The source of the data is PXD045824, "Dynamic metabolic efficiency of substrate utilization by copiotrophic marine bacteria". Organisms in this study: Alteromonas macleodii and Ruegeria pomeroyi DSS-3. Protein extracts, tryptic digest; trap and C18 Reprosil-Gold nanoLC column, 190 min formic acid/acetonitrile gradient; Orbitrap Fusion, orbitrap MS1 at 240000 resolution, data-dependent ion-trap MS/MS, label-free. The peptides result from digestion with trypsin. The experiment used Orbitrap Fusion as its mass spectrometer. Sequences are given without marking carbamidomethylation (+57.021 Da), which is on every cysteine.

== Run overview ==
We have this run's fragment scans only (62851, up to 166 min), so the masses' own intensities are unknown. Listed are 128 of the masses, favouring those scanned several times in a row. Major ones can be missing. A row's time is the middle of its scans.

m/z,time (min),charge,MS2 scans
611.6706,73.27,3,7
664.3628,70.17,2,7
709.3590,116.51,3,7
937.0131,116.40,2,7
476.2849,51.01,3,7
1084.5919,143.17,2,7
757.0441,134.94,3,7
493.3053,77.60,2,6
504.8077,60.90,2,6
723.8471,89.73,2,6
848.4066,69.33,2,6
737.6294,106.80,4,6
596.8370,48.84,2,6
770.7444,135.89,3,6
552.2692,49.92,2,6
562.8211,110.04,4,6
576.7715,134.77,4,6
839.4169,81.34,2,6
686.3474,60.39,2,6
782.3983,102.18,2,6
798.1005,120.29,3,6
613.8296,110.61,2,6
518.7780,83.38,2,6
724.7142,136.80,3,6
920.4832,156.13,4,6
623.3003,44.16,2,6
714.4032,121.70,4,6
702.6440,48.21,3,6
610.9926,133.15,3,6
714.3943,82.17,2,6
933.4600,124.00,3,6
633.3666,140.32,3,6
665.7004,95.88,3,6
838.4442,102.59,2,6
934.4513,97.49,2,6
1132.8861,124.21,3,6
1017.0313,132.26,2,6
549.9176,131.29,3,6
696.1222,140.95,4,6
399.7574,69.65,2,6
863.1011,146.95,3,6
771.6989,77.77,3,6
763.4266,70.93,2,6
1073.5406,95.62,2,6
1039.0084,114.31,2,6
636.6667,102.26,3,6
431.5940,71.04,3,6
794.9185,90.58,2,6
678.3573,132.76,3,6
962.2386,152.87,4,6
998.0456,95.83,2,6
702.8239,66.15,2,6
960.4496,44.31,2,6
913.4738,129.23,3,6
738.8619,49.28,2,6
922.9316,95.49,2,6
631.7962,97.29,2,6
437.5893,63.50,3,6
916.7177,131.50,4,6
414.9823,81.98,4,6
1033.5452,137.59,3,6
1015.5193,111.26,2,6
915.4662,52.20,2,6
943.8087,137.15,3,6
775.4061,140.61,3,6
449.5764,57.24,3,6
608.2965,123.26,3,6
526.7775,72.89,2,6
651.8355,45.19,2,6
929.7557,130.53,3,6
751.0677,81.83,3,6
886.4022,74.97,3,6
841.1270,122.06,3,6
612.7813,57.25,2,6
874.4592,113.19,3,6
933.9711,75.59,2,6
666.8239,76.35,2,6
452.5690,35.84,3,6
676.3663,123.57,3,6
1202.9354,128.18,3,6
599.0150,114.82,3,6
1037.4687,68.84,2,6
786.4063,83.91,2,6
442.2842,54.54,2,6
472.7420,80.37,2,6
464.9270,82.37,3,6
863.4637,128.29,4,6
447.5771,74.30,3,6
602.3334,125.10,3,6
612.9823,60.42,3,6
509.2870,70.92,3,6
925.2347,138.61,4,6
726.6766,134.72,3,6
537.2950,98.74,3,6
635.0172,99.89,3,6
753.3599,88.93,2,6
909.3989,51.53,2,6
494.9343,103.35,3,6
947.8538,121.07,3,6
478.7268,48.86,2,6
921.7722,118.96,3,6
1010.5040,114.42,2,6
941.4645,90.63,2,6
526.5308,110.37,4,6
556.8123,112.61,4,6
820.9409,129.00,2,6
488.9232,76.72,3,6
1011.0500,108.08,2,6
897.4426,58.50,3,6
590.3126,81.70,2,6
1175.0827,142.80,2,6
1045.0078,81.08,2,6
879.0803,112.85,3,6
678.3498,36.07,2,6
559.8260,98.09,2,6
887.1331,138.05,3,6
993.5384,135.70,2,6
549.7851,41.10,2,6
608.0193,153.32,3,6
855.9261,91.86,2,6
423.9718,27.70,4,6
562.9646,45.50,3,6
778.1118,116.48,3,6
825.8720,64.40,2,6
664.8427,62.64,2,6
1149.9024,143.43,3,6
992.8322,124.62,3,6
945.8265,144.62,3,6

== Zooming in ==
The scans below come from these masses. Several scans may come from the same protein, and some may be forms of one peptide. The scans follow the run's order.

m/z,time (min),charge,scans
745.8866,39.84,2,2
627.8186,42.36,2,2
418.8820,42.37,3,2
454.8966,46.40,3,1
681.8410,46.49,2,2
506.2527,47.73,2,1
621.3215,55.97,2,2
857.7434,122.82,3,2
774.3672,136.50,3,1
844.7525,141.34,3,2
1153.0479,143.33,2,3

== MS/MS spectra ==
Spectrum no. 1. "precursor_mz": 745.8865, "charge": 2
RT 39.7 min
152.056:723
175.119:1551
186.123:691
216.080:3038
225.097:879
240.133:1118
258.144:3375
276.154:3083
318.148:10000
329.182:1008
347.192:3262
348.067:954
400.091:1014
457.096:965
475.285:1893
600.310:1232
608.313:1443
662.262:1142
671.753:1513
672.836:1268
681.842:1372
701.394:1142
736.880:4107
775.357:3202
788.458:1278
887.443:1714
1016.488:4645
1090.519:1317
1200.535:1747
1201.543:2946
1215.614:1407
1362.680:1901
Fragment annotation: 186.123 b2, 258.144 y2-H2O, 276.154 y2, 329.182 y3-H2O, 347.192 y3, 475.285 y4, 608.313 b12++, 672.836 b13++, 681.842 y13++, 736.880 precursor-H2O++, 788.458 y7, 887.443 b9, 1016.488 b10, 1215.614 b12, 1362.680 y13
Best hit: KGGTTEEAIEKAEK (confidence 99%)
Source protein: Leucine--tRNA ligase (leuS, Q5LMY0)

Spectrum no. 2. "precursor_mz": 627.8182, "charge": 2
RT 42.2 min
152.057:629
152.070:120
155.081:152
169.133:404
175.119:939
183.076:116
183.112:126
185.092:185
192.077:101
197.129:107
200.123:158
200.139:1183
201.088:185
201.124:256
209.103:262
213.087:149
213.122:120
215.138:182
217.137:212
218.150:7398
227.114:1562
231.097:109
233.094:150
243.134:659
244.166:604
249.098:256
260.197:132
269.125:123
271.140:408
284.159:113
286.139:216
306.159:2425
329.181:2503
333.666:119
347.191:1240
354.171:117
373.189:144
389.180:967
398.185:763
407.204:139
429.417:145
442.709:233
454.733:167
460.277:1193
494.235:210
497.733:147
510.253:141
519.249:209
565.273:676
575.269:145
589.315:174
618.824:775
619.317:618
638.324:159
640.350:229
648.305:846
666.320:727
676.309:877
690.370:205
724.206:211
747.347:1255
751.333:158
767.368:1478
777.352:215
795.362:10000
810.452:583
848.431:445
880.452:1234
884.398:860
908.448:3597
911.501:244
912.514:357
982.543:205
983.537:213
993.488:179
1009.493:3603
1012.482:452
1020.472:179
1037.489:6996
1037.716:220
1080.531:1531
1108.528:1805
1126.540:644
Fragment annotation: 183.076 EA-H2O internal, 200.139 y2-H2O, 201.088 EA internal, 201.124 y2-NH3, 213.087 TE-H2O internal, 215.138 EI-CO internal, 218.150 y2, 227.114 b2-NH3, 231.097 TE internal, 243.134 EI internal, 329.181 y3-H2O, 333.666 b6++, 347.191 y3, 389.180 b7-H2O++, 398.185 b7++, 407.204 b3, 460.277 y4, 494.235 b4, 519.249 b9++, 565.273 b5, 589.315 y5, 638.324 a6, 648.305 b6-H2O, 666.320 b6, 690.370 y6, 767.368 a7, 777.352 b7-H2O, 795.362 b7, 848.431 y8, 880.452 a8, 908.448 b8, 993.488 y9-H2O, 1009.493 a9, 1020.472 b9-NH3, 1037.489 b9, 1080.531 a10, 1108.528 b10
Best hit: SRYSATEIEAK (confidence 99%)
Source protein: Leucine--tRNA ligase (leuS, Q5LMY0)

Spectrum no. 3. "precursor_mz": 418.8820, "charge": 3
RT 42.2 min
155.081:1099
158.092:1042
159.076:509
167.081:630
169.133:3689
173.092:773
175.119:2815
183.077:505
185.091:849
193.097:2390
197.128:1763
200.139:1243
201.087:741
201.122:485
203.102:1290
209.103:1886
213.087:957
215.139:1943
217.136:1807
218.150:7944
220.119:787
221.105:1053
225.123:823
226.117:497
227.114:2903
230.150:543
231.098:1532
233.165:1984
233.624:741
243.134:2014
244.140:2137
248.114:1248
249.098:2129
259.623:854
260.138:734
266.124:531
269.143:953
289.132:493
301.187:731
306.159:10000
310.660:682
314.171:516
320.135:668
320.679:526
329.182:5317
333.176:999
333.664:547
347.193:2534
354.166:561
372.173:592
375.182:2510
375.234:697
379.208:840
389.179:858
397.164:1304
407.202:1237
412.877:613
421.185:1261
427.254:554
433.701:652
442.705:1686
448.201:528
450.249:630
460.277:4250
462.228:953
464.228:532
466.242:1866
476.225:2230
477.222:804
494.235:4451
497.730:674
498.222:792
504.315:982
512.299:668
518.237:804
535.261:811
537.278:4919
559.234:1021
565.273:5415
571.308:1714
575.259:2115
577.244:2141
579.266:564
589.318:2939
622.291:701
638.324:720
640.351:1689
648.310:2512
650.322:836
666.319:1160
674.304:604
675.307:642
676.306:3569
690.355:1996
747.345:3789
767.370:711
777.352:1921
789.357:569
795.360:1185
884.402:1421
The same neutral mass as scan 2, in a different charge state and at about the same time. Shared peaks include that scan's b5, b6, b6++, b7, y2, y3, y4 and y5.
Fragment annotation: 200.139 y2-H2O, 201.122 y2-NH3, 218.150 y2, 227.114 b2-NH3, 244.140 b2, 314.171 IEA internal, 329.182 y3-H2O, 333.664 b6++, 347.193 y3, 354.166 EIE-H2O internal, 372.173 EIE internal, 379.208 a3, 389.179 b7-H2O++, 407.202 b3, 412.877 precursor-H2O+++, 460.277 y4, 466.242 a4, 476.225 b4-H2O, 494.235 b4, 537.278 a5, 565.273 b5, 571.308 y5-H2O, 589.318 y5, 638.324 a6, 648.310 b6-H2O, 666.319 b6, 767.370 a7, 777.352 b7-H2O, 795.360 b7
Best hit: SRYSATEIEAK (confidence 99%)
Source protein: Leucine--tRNA ligase (leuS, Q5LMY0)
Probably co-isolated: LMQHATGPDMR (3+, m/z 419.53): 175.119 y1, 306.159 y2, 421.185 y3, 518.237 y4, 575.259 y5, 676.306 y6, 747.345 y7, 884.402 y8

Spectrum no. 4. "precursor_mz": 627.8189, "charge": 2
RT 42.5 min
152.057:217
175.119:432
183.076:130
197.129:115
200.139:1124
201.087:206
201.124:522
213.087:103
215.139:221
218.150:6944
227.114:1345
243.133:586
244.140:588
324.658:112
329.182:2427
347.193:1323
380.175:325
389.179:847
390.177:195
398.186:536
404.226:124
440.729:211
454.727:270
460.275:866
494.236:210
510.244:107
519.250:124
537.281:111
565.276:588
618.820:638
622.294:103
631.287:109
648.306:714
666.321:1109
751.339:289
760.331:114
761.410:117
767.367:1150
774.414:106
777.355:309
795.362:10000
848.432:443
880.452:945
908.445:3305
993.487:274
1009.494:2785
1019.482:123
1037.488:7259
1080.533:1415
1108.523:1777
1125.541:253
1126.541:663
Same neutral mass as scan 3, in a different charge state and at about the same time. Shared peaks include that scan's b2, b4, b5, b6, b7, y2, y3 and y4.
Fragment annotation: 183.076 EA-H2O internal, 200.139 y2-H2O, 201.087 EA internal, 201.124 y2-NH3, 215.139 EI-CO internal, 218.150 y2, 227.114 b2-NH3, 243.133 EI internal, 244.140 b2, 324.658 b6-H2O++, 329.182 y3-H2O, 347.193 y3, 389.179 b7-H2O++, 390.177 b3-NH3, 398.186 b7++, 454.727 b8++, 460.275 y4, 494.236 b4, 510.244 b9-H2O++, 519.250 b9++, 537.281 a5, 565.276 b5, 618.820 precursor-H2O++, 648.306 b6-H2O, 666.321 b6, 761.410 y7, 767.367 a7, 777.355 b7-H2O, 795.362 b7, 848.432 y8, 880.452 a8, 908.445 b8, 993.487 y9-H2O, 1009.494 a9, 1019.482 b9-H2O, 1037.488 b9, 1080.533 a10, 1108.523 b10
Best hit: SRYSATEIEAK (confidence 99%)
Source protein: Leucine--tRNA ligase (leuS, Q5LMY0)

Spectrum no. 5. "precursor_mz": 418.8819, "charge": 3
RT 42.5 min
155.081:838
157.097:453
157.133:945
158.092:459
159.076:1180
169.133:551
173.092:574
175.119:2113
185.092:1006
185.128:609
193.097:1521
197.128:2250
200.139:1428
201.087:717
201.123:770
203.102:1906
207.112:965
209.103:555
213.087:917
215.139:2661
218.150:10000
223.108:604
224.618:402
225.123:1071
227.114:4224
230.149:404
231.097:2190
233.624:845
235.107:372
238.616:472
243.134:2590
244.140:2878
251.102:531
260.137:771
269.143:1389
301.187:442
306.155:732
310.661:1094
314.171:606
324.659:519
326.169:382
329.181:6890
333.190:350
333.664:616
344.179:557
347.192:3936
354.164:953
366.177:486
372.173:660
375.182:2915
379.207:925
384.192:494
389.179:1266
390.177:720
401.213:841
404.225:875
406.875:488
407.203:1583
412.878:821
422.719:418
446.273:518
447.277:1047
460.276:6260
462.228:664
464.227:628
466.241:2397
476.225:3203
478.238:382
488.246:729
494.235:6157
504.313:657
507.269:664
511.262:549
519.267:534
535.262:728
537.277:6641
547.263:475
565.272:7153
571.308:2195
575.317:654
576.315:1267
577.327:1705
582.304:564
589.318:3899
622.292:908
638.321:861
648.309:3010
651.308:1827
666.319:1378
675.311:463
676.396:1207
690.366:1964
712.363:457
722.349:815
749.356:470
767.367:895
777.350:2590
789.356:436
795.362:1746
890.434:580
Same precursor as scan 3 and at about the same time. The peaks in common include scan 3's b5, b6, b6++, b7, y2, y3, y4 and y5.
Fragment annotation: 155.081 AT-H2O internal, 159.076 SA internal, 173.092 AT internal, 200.139 y2-H2O, 201.087 EA internal, 201.123 y2-NH3, 203.102 TE-CO internal, 213.087 TE-H2O internal, 215.139 EI-CO internal, 218.150 y2, 223.108 YS-CO internal, 225.123 EI-H2O internal, 227.114 b2-NH3, 231.097 TE internal, 238.616 b4-H2O++, 243.134 EI internal, 244.140 b2, 251.102 YS internal, 314.171 IEA internal, 324.659 b6-H2O++, 326.169 TEI-H2O internal, 329.181 y3-H2O, 333.664 b6++, 344.179 TEI internal, 347.192 y3, 354.164 EIE-H2O internal, 372.173 EIE internal, 379.207 a3, 389.179 b7-H2O++, 390.177 b3-NH3, 407.203 b3, 412.878 precursor-H2O+++, 460.276 y4, 466.241 a4, 476.225 b4-H2O, 478.238 RYSA internal, 494.235 b4, 537.277 a5, 547.263 b5-H2O, 565.272 b5, 571.308 y5-H2O, 589.318 y5, 638.321 a6, 648.309 b6-H2O, 666.319 b6, 690.366 y6, 767.367 a7, 777.350 b7-H2O, 795.362 b7, 890.434 b8-H2O
Best hit: SRYSATEIEAK (confidence 99%)
Source protein: Leucine--tRNA ligase (leuS, Q5LMY0)

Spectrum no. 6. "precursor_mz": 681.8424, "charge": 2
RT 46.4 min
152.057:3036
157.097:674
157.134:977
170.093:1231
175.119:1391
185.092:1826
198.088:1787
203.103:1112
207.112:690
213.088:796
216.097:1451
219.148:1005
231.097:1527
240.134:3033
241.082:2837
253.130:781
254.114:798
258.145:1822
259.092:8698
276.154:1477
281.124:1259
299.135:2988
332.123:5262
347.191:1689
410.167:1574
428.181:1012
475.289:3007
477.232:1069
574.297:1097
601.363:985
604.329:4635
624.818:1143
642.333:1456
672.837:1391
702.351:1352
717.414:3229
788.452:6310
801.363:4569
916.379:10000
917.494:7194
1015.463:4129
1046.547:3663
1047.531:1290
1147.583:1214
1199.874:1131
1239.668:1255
Compared with scan 1, this peptide measures about 128.09 Da lighter. Recurring here: that scan's y2, y3, y4 and y7.
Fragment annotation: 185.092 TT-H2O internal, 198.088 b3-H2O, 203.103 TT internal, 213.088 TE-H2O internal, 216.097 b3, 231.097 TE internal, 241.082 EE-H2O internal, 258.145 y2-H2O, 259.092 EE internal, 276.154 y2, 299.135 b4-H2O, 347.191 y3, 428.181 b5-H2O, 475.289 y4, 574.297 y10++, 604.329 y5, 624.818 y11++, 672.837 precursor-H2O++, 717.414 y6, 788.452 y7, 917.494 y8, 1046.547 y9, 1147.583 y10
Best hit: GGTTEEAIEKAEK (confidence 99%)
Source protein: Leucine--tRNA ligase (leuS, Q5LMY0)

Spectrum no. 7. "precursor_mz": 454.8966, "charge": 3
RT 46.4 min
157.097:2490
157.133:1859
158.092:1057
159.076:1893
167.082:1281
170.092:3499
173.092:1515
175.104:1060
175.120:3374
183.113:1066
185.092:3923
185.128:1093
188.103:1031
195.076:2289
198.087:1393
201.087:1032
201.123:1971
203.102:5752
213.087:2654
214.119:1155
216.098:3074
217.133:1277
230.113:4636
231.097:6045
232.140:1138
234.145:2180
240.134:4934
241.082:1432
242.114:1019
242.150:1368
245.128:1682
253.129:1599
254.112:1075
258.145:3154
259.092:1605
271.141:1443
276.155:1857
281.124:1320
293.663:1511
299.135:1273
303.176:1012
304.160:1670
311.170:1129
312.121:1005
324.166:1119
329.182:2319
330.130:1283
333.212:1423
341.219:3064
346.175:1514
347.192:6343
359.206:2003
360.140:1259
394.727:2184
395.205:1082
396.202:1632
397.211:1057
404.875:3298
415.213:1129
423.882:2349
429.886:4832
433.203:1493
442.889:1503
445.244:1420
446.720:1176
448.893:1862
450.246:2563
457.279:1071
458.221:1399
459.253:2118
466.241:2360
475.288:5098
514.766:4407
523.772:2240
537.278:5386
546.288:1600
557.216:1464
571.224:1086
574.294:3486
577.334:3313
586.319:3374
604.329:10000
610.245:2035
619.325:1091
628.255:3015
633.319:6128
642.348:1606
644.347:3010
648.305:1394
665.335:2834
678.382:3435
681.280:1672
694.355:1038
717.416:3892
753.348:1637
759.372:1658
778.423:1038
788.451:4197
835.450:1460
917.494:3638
Same neutral mass as scan 6, at another charge and at about the same time. The peaks in common include that scan's y2, y3, y4, y5, y6, y7, y8 and y10++.
Fragment annotation: 188.103 a3, 198.087 b3-H2O, 216.098 b3, 258.145 y2-H2O, 276.155 y2, 293.663 y5-H2O++, 299.135 b4-H2O, 312.121 EEA-H2O internal, 329.182 y3-H2O, 330.130 EEA internal, 347.192 y3, 359.206 y6++, 360.140 TEE internal, 394.727 y7++, 448.893 precursor-H2O+++, 450.246 y8-H2O++, 457.279 y4-H2O, 458.221 EKAE internal, 459.253 y8++, 475.288 y4, 514.766 y9-H2O++, 523.772 y9++, 557.216 b6-H2O, 574.294 y10++, 586.319 y5-H2O, 604.329 y5, 628.255 b7-H2O, 717.416 y6, 788.451 y7, 917.494 y8
Best hit: GGTTEEAIEKAEK (confidence 99%)
Source protein: Leucine--tRNA ligase (leuS, Q5LMY0)

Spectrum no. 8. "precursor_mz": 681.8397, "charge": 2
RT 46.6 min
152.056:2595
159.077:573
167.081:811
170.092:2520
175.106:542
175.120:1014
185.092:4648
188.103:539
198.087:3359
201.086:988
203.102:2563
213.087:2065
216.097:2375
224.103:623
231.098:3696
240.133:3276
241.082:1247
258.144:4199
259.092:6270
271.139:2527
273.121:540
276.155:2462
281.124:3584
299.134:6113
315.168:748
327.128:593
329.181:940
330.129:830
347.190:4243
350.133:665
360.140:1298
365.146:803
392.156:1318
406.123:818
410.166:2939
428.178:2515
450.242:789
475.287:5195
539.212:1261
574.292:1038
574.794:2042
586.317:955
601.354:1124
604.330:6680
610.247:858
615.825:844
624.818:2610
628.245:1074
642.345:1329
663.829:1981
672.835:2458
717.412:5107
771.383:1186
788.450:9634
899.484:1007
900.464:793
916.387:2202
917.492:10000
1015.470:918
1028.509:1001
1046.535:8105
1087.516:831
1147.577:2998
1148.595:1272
The same neutral mass as scan 7, at another charge and at about the same time. Shared peaks include scan 7's y2, y3, y4, y5, y6, y7, y8 and y10++.
Fragment annotation: 159.077 GT internal, 175.106 TT-CO internal, 185.092 TT-H2O internal, 188.103 a3, 198.087 b3-H2O, 201.086 EA internal, 203.102 TT internal, 213.087 TE-H2O internal, 216.097 b3, 231.098 TE internal, 241.082 EE-H2O internal, 258.144 y2-H2O, 259.092 EE internal, 276.155 y2, 299.134 b4-H2O, 329.181 y3-H2O, 330.129 EEA internal, 347.190 y3, 360.140 TEE internal, 428.178 b5-H2O, 450.242 y8-H2O++, 475.287 y4, 574.292 y10++, 586.317 y5-H2O, 604.330 y5, 624.818 y11++, 672.835 precursor-H2O++, 717.412 y6, 788.450 y7, 899.484 y8-H2O, 900.464 y8-NH3, 917.492 y8, 1046.535 y9, 1087.516 b11, 1147.577 y10
Best hit: GGTTEEAIEKAEK (confidence 99%)
Source protein: Leucine--tRNA ligase (leuS, Q5LMY0)

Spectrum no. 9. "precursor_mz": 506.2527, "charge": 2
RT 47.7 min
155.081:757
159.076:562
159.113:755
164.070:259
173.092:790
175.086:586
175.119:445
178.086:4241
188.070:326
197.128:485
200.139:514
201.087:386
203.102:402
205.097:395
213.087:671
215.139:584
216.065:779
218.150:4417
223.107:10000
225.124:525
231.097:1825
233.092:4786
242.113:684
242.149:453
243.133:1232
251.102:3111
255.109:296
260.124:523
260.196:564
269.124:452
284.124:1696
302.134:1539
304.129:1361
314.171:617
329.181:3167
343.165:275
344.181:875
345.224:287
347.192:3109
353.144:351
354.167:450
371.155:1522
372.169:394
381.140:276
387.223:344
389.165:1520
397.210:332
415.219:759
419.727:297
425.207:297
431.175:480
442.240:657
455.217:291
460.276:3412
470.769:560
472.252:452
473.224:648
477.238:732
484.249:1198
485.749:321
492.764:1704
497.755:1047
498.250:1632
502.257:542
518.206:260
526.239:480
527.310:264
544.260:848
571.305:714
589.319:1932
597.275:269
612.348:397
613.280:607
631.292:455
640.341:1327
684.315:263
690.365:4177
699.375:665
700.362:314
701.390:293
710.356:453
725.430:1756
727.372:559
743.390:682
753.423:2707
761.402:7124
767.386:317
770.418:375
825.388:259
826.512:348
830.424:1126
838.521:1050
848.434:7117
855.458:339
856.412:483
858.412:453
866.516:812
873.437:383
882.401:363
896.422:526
Against scan 2, the neutral mass is about 243.13 Da lighter. The peaks in common include that scan's y2, y3, y4, y5, y6 and y8. Moved by the same mass: scan 2's b4 to 251.102 (b2 here).
Fragment annotation: 155.081 AT-H2O internal, 159.076 SA internal, 173.092 AT internal, 200.139 y2-H2O, 201.087 EA internal, 203.102 TE-CO internal, 213.087 TE-H2O internal, 215.139 EI-CO internal, 218.150 y2, 223.107 a2, 225.124 EI-H2O internal, 231.097 TE internal, 233.092 b2-H2O, 242.113 SAT-H2O internal, 243.133 EI internal, 251.102 b2, 260.124 SAT internal, 284.124 ATE-H2O internal, 302.134 ATE internal, 304.129 b3-H2O, 314.171 IEA internal, 329.181 y3-H2O, 344.181 TEI internal, 347.192 y3, 389.165 SATE internal, 415.219 ATEI internal, 460.276 y4, 473.224 TEIE internal, 571.305 y5-H2O, 589.319 y5, 690.365 y6, 743.390 y7-H2O, 761.402 y7, 830.424 y8-H2O, 848.434 y8
Best hit: YSATEIEAK (confidence 99%)
Source protein: Leucine--tRNA ligase (leuS, Q5LMY0)
Probably co-isolated: SVERPAIIK (2+, m/z 506.81): 260.196 y2, 472.252 b4, 640.341 b6, 753.423 b7, 826.512 y7

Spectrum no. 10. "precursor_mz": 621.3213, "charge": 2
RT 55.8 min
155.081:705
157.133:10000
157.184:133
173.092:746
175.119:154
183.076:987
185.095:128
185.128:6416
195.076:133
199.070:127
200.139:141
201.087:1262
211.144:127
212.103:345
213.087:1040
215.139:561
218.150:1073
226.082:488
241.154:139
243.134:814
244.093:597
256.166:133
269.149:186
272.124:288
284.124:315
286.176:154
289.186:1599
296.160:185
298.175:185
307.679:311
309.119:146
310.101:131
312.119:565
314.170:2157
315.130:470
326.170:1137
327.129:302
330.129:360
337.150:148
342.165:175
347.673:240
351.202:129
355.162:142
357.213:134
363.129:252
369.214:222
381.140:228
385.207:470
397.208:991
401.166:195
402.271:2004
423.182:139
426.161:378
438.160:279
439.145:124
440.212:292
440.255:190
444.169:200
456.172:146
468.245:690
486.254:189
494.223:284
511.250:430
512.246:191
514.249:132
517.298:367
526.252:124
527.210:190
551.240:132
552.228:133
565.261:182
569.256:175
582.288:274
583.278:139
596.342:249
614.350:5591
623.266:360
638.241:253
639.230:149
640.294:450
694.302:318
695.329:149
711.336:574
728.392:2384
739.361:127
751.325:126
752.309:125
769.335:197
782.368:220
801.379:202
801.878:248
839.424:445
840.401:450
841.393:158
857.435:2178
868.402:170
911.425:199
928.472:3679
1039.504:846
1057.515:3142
Fragment annotation: 157.133 a2, 173.092 EA-CO internal, 183.076 EA-H2O internal, 185.128 b2, 200.139 y2-H2O, 201.087 EA internal, 212.103 NP internal, 213.087 PD internal, 215.139 LE-CO internal, 218.150 y2, 226.082 EN-H2O internal, 243.134 LE internal, 244.093 EN internal, 256.166 LAA internal, 286.176 a3, 289.186 y3, 296.160 b3-H2O, 307.679 y6++, 312.119 EAE-H2O internal, 314.170 b3, 315.130 AEN internal, 326.170 PDL internal, 327.129 NPD internal, 330.129 EAE internal, 357.213 a4, 385.207 b4, 397.208 PDLA internal, 402.271 y4, 440.212 NPDL internal, 444.169 EAEN internal, 456.172 ENPD internal, 468.245 PDLAA internal, 486.254 a5, 514.249 b5, 517.298 y5, 596.342 y6-H2O, 614.350 y6, 728.392 y7, 839.424 y8-H2O, 840.401 y8-NH3, 857.435 y8, 928.472 y9, 1039.504 y10-H2O, 1057.515 y10
Best hit: ALEAENPDLAAK (confidence 99%)
Source protein: Leucine--tRNA ligase (leuS, Q5LMY0)

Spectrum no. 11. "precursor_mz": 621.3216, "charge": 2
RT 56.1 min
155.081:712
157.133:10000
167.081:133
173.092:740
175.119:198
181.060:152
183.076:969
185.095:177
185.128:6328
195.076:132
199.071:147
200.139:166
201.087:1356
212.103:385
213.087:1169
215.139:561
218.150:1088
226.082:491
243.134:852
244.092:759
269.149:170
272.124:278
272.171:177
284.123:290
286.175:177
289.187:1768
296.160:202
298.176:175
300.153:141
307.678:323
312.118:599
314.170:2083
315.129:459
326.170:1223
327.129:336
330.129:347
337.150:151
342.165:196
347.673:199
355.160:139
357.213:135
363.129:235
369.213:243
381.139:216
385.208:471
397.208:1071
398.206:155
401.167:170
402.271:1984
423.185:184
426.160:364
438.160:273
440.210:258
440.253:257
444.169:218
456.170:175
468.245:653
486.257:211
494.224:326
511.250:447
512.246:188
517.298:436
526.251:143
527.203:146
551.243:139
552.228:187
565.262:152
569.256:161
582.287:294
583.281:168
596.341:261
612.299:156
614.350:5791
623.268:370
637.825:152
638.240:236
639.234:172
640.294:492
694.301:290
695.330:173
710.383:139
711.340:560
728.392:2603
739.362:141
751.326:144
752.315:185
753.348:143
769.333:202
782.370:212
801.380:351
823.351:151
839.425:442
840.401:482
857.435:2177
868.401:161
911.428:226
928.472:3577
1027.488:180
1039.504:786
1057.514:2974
The same precursor as scan 10 and at about the same time. The peaks in common include that scan's y4, y5, y6, y6++, y7, y8, y9 and y10.
Fragment annotation: 157.133 a2, 173.092 EA-CO internal, 183.076 EA-H2O internal, 185.128 b2, 200.139 y2-H2O, 201.087 EA internal, 212.103 NP internal, 213.087 PD internal, 215.139 LE-CO internal, 218.150 y2, 226.082 EN-H2O internal, 243.134 LE internal, 244.092 EN internal, 286.175 a3, 289.187 y3, 296.160 b3-H2O, 300.153 DLA internal, 307.678 y6++, 312.118 EAE-H2O internal, 314.170 b3, 315.129 AEN internal, 326.170 PDL internal, 327.129 NPD internal, 330.129 EAE internal, 357.213 a4, 385.208 b4, 397.208 PDLA internal, 402.271 y4, 440.210 NPDL internal, 444.169 EAEN internal, 456.170 ENPD internal, 468.245 PDLAA internal, 517.298 y5, 596.341 y6-H2O, 614.350 y6, 710.383 y7-H2O, 728.392 y7, 823.351 b8-NH3, 839.425 y8-H2O, 840.401 y8-NH3, 857.435 y8, 928.472 y9, 1039.504 y10-H2O, 1057.514 y10
Best hit: ALEAENPDLAAK (confidence 99%)
Source protein: Leucine--tRNA ligase (leuS, Q5LMY0)

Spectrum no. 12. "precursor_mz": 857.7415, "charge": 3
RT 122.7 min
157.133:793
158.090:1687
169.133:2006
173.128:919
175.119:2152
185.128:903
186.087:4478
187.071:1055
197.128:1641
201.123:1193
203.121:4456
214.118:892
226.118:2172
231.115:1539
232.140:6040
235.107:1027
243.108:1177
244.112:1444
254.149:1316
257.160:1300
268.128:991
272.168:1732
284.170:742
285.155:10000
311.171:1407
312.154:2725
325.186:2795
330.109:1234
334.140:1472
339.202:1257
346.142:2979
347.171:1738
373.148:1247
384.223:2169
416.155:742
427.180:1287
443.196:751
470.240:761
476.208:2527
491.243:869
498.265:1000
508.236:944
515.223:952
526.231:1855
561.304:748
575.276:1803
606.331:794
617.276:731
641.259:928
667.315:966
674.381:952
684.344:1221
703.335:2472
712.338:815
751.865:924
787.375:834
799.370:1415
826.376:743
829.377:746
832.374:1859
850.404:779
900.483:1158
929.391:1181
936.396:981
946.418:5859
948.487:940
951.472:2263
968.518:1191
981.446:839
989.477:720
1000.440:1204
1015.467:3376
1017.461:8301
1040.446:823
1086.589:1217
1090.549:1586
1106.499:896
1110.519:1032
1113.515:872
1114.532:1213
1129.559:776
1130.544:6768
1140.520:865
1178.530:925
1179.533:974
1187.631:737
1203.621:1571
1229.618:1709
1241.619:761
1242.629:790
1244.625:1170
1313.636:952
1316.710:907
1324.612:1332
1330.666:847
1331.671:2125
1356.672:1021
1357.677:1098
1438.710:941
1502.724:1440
Fragment annotation: 157.133 LA-CO internal, 158.090 a2, 169.133 PV-CO internal, 173.128 TV-CO internal, 175.119 y1, 185.128 LA internal, 186.087 b2, 197.128 PV internal, 201.123 TV internal, 214.118 VN internal, 232.140 y2, 257.160 a3, 268.128 b3-NH3, 285.155 b3, 312.154 DPV internal, 347.171 y3, 384.223 b4, 416.155 NWD internal, 427.180 DPVD internal, 443.196 PVDM internal, 476.208 y4, 498.265 b5, 515.223 VNWD internal, 575.276 y5, 667.315 b6-NH3, 684.344 b6, 703.335 y6, 799.370 b7, 832.374 y7, 929.391 y8-NH3, 946.418 y8, 1000.440 y9-NH3, 1017.461 y9, 1110.519 b10, 1113.515 y10-NH3, 1130.544 y10, 1229.618 y11, 1313.636 y12-NH3, 1330.666 y12
Best hit: NAVVNWDPVDMTVLANEQVEDGR (confidence 99%)
Source protein: Leucine--tRNA ligase (leuS, Q5LMY0)
Probably co-isolated: MVDFAGWEMPVQYPM(+15.99)GIMGEHK (3+, m/z 857.05): 231.115 b2, 284.170 y2, 346.142 b3, 936.396 b8, 1015.467 y9, 1178.530 y10

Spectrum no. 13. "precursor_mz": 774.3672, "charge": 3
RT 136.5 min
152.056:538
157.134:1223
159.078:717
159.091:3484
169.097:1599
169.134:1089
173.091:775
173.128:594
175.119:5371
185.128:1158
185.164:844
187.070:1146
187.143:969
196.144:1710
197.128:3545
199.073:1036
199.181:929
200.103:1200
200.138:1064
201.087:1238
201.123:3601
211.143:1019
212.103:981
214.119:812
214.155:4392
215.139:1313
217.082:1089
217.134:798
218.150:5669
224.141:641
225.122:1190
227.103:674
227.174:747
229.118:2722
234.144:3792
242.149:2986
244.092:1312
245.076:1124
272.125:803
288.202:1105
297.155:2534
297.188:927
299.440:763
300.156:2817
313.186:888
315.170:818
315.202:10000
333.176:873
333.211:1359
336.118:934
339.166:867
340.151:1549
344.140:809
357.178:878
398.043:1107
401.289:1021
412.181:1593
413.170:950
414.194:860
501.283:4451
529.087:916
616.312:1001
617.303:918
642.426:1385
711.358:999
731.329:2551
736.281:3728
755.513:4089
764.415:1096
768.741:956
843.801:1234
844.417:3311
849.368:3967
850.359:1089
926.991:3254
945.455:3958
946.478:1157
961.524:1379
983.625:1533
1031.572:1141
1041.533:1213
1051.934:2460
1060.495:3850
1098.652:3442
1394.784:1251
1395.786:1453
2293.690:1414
Fragment annotation: 159.091 immonium W, 173.128 a2, 200.138 y2-H2O, 201.123 b2, 218.150 y2, 300.156 GEL internal, 315.202 y3, 414.194 y7-NH3++, 501.283 y4, 616.312 y5, 731.329 y6, 736.281 b7, 844.417 y7, 849.368 b8, 945.455 y8, 1060.495 y9
Best hit: ISDM(+15.99)SGELLDALDTLDDWPAK (confidence 99%)
Source protein: Leucine--tRNA ligase (leuS, Q5LMY0)

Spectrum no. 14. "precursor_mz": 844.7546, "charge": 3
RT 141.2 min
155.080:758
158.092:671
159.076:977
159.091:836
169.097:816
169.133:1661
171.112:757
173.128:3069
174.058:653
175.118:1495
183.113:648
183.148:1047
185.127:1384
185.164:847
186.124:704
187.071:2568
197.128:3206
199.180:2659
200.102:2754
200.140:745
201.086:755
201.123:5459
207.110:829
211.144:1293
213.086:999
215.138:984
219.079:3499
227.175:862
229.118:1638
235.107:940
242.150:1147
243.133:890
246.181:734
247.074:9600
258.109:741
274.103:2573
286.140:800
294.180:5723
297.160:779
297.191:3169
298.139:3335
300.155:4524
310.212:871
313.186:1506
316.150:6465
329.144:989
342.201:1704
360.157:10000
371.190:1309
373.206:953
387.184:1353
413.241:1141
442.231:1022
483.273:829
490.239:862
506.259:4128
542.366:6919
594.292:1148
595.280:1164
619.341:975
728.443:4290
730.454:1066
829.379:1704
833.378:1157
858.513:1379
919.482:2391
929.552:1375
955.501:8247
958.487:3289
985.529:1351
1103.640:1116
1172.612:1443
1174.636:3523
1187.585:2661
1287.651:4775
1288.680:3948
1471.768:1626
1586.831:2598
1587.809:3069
Fragment annotation: 159.091 immonium W, 173.128 a2, 183.113 b2-H2O, 201.123 b2, 246.181 y2, 274.103 SGE internal, 297.191 PAK internal, 298.139 b3-H2O, 300.155 GEL internal, 316.150 b3, 342.201 LLD internal, 387.184 SGEL internal, 413.241 y7-H2O++, 483.273 WPAK internal, 542.366 y5, 728.443 y6, 833.378 b8, 958.487 y8, 1172.612 y10, 1287.651 y11, 1471.768 y13, 1586.831 y14
Best hit: ISDMSGELLDALDTLDDWPAKVK (confidence 99%)
Source protein: Leucine--tRNA ligase (leuS, Q5LMY0)
Probably co-isolated: MDLIAQLEAEQIAALGKDIPDFK (3+, m/z 843.78): 247.074 b2, 294.180 y2, 360.157 b3, 506.259 y4, 619.341 y5, 919.482 y8

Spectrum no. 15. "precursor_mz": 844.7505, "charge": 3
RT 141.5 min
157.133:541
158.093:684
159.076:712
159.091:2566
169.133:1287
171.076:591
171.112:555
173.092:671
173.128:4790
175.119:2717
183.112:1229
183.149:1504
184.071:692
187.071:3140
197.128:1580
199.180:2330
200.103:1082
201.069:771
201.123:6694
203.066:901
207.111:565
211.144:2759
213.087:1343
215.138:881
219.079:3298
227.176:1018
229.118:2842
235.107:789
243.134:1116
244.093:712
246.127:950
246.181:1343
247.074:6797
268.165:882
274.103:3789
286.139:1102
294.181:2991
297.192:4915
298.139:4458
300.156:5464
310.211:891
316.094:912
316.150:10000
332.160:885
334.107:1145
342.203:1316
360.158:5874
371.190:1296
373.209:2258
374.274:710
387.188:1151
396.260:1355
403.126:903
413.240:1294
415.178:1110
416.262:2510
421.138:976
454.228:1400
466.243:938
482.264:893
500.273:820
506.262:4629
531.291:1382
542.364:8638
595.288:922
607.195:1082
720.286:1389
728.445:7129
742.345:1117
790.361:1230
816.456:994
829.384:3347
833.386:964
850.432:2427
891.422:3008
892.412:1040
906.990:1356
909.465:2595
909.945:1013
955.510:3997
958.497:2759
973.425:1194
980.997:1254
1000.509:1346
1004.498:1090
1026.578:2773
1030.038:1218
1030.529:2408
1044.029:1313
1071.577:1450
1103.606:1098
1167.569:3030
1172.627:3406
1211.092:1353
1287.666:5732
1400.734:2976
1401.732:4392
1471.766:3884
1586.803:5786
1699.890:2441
The same precursor as scan 14 and at about the same time. The peaks in common include that scan's y2, y5, y6, y8, y10, y11, y13 and y14.
Fragment annotation: 159.091 immonium W, 173.128 a2, 183.112 b2-H2O, 201.123 b2, 246.181 y2, 274.103 SGE internal, 297.192 PAK internal, 298.139 b3-H2O, 316.094 SDM-H2O internal, 316.150 b3, 334.107 SDM internal, 342.203 LLD internal, 374.274 y3, 387.188 SGEL internal, 396.260 PAKV internal, 413.240 GELL internal, 415.178 DALD internal, 421.138 SDMS internal, 542.364 y5, 720.286 b7, 728.445 y6, 906.990 y16++, 958.497 y8, 1071.577 y9, 1172.627 y10, 1287.666 y11, 1400.734 y12, 1401.732 y12 13C, 1471.766 y13, 1586.803 y14, 1699.890 y15
Best hit: ISDMSGELLDALDTLDDWPAKVK (confidence 90%)
Source protein: Leucine--tRNA ligase (leuS, Q5LMY0)
Probably co-isolated: IDAATLPLVPVIQQALTSGDDGALR (3+, m/z 845.47): 175.119 y1, 229.118 b2, 300.156 b3, 371.190 b4, 416.262 y4, 531.291 y5, 1004.498 y10

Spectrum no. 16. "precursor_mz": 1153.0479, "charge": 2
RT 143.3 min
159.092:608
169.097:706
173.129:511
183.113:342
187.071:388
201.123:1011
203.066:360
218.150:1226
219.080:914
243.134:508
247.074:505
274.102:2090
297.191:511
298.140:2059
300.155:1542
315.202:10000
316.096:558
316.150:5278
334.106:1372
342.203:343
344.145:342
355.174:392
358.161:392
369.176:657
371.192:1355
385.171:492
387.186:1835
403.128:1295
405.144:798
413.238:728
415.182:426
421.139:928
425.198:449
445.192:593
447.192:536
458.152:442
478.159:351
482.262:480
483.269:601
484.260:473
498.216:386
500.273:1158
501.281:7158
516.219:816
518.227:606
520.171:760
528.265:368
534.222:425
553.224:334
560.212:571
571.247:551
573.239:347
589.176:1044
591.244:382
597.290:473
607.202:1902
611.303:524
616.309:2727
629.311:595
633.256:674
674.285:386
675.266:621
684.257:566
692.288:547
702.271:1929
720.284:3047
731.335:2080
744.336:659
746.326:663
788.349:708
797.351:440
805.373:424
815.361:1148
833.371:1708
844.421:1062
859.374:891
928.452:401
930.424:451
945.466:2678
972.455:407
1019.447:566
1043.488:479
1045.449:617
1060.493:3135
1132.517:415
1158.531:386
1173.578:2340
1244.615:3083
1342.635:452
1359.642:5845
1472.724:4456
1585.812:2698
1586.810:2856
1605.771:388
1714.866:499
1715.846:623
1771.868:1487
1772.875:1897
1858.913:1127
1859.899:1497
Against scan 13, the neutral mass is about 16.00 Da lighter. The peaks in common include that scan's y2, y3, y4, y5, y6, y7, y8 and y9. Moved by the same mass: scan 13's b7 to 720.284, b8 to 833.371.
Fragment annotation: 159.092 immonium W, 169.097 PA internal, 173.129 a2, 183.113 b2-H2O, 187.071 GE internal, 201.123 b2, 203.066 SD internal, 218.150 y2, 219.080 MS internal, 243.134 EL internal, 247.074 DM internal, 274.102 SGE internal, 297.191 y3-H2O, 298.140 b3-H2O, 300.155 GEL internal, 315.202 y3, 316.096 SDM-H2O internal, 316.150 b3, 334.106 SDM internal, 342.203 LLD internal, 344.145 LDD internal, 355.174 WPA internal, 387.186 SGEL internal, 405.144 MSGE internal, 413.238 GELL internal, 415.182 DALD internal, 421.139 SDMS internal, 445.192 DTLD internal, 447.192 b4, 483.269 y4-H2O, 501.281 y4, 534.222 b5, 573.239 b6-H2O, 591.244 b6, 616.309 y5, 692.288 a7, 702.271 b7-H2O, 720.284 b7, 731.335 y6, 805.373 a8, 815.361 b8-H2O, 833.371 b8, 844.421 y7, 928.452 b9-H2O, 945.466 y8, 1060.493 y9, 1132.517 b11, 1173.578 y10, 1244.615 y11, 1359.642 y12, 1472.724 y13, 1585.812 y14, 1586.810 y14 13C, 1714.866 y15, 1771.868 y16, 1772.875 y16 13C, 1858.913 y17
Best hit: ISDMSGELLDALDTLDDWPAK (confidence 99%)
Source protein: Leucine--tRNA ligase (leuS, Q5LMY0)

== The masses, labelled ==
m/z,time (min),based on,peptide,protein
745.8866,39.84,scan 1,KGGTTEEAIEKAEK,leuS
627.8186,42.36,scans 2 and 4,SRYSATEIEAK,leuS
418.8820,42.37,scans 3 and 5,SRYSATEIEAK,leuS
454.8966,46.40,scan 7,GGTTEEAIEKAEK,leuS
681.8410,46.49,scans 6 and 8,GGTTEEAIEKAEK,leuS
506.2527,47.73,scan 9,YSATEIEAK,leuS
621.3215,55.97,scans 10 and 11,ALEAENPDLAAK,leuS
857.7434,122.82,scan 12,NAVVNWDPVDMTVLANEQVEDGR,leuS
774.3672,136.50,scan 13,ISDM(+15.99)SGELLDALDTLDDWPAK,leuS
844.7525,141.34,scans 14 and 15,ISDMSGELLDALDTLDDWPAKVK,leuS
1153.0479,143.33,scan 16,ISDMSGELLDALDTLDDWPAK,leuS

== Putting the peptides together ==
- Scans 1, 2, 3, 4, 5, 6, 7, 8, 9, 10, 11, 12, 13, 14, 15 and 16: 8 peptides of Leucine--tRNA ligase (leuS, Q5LMY0). These scans cover residues 2-12, 152-174, 194-216, 272-283 and 289-302 of its 852 residues.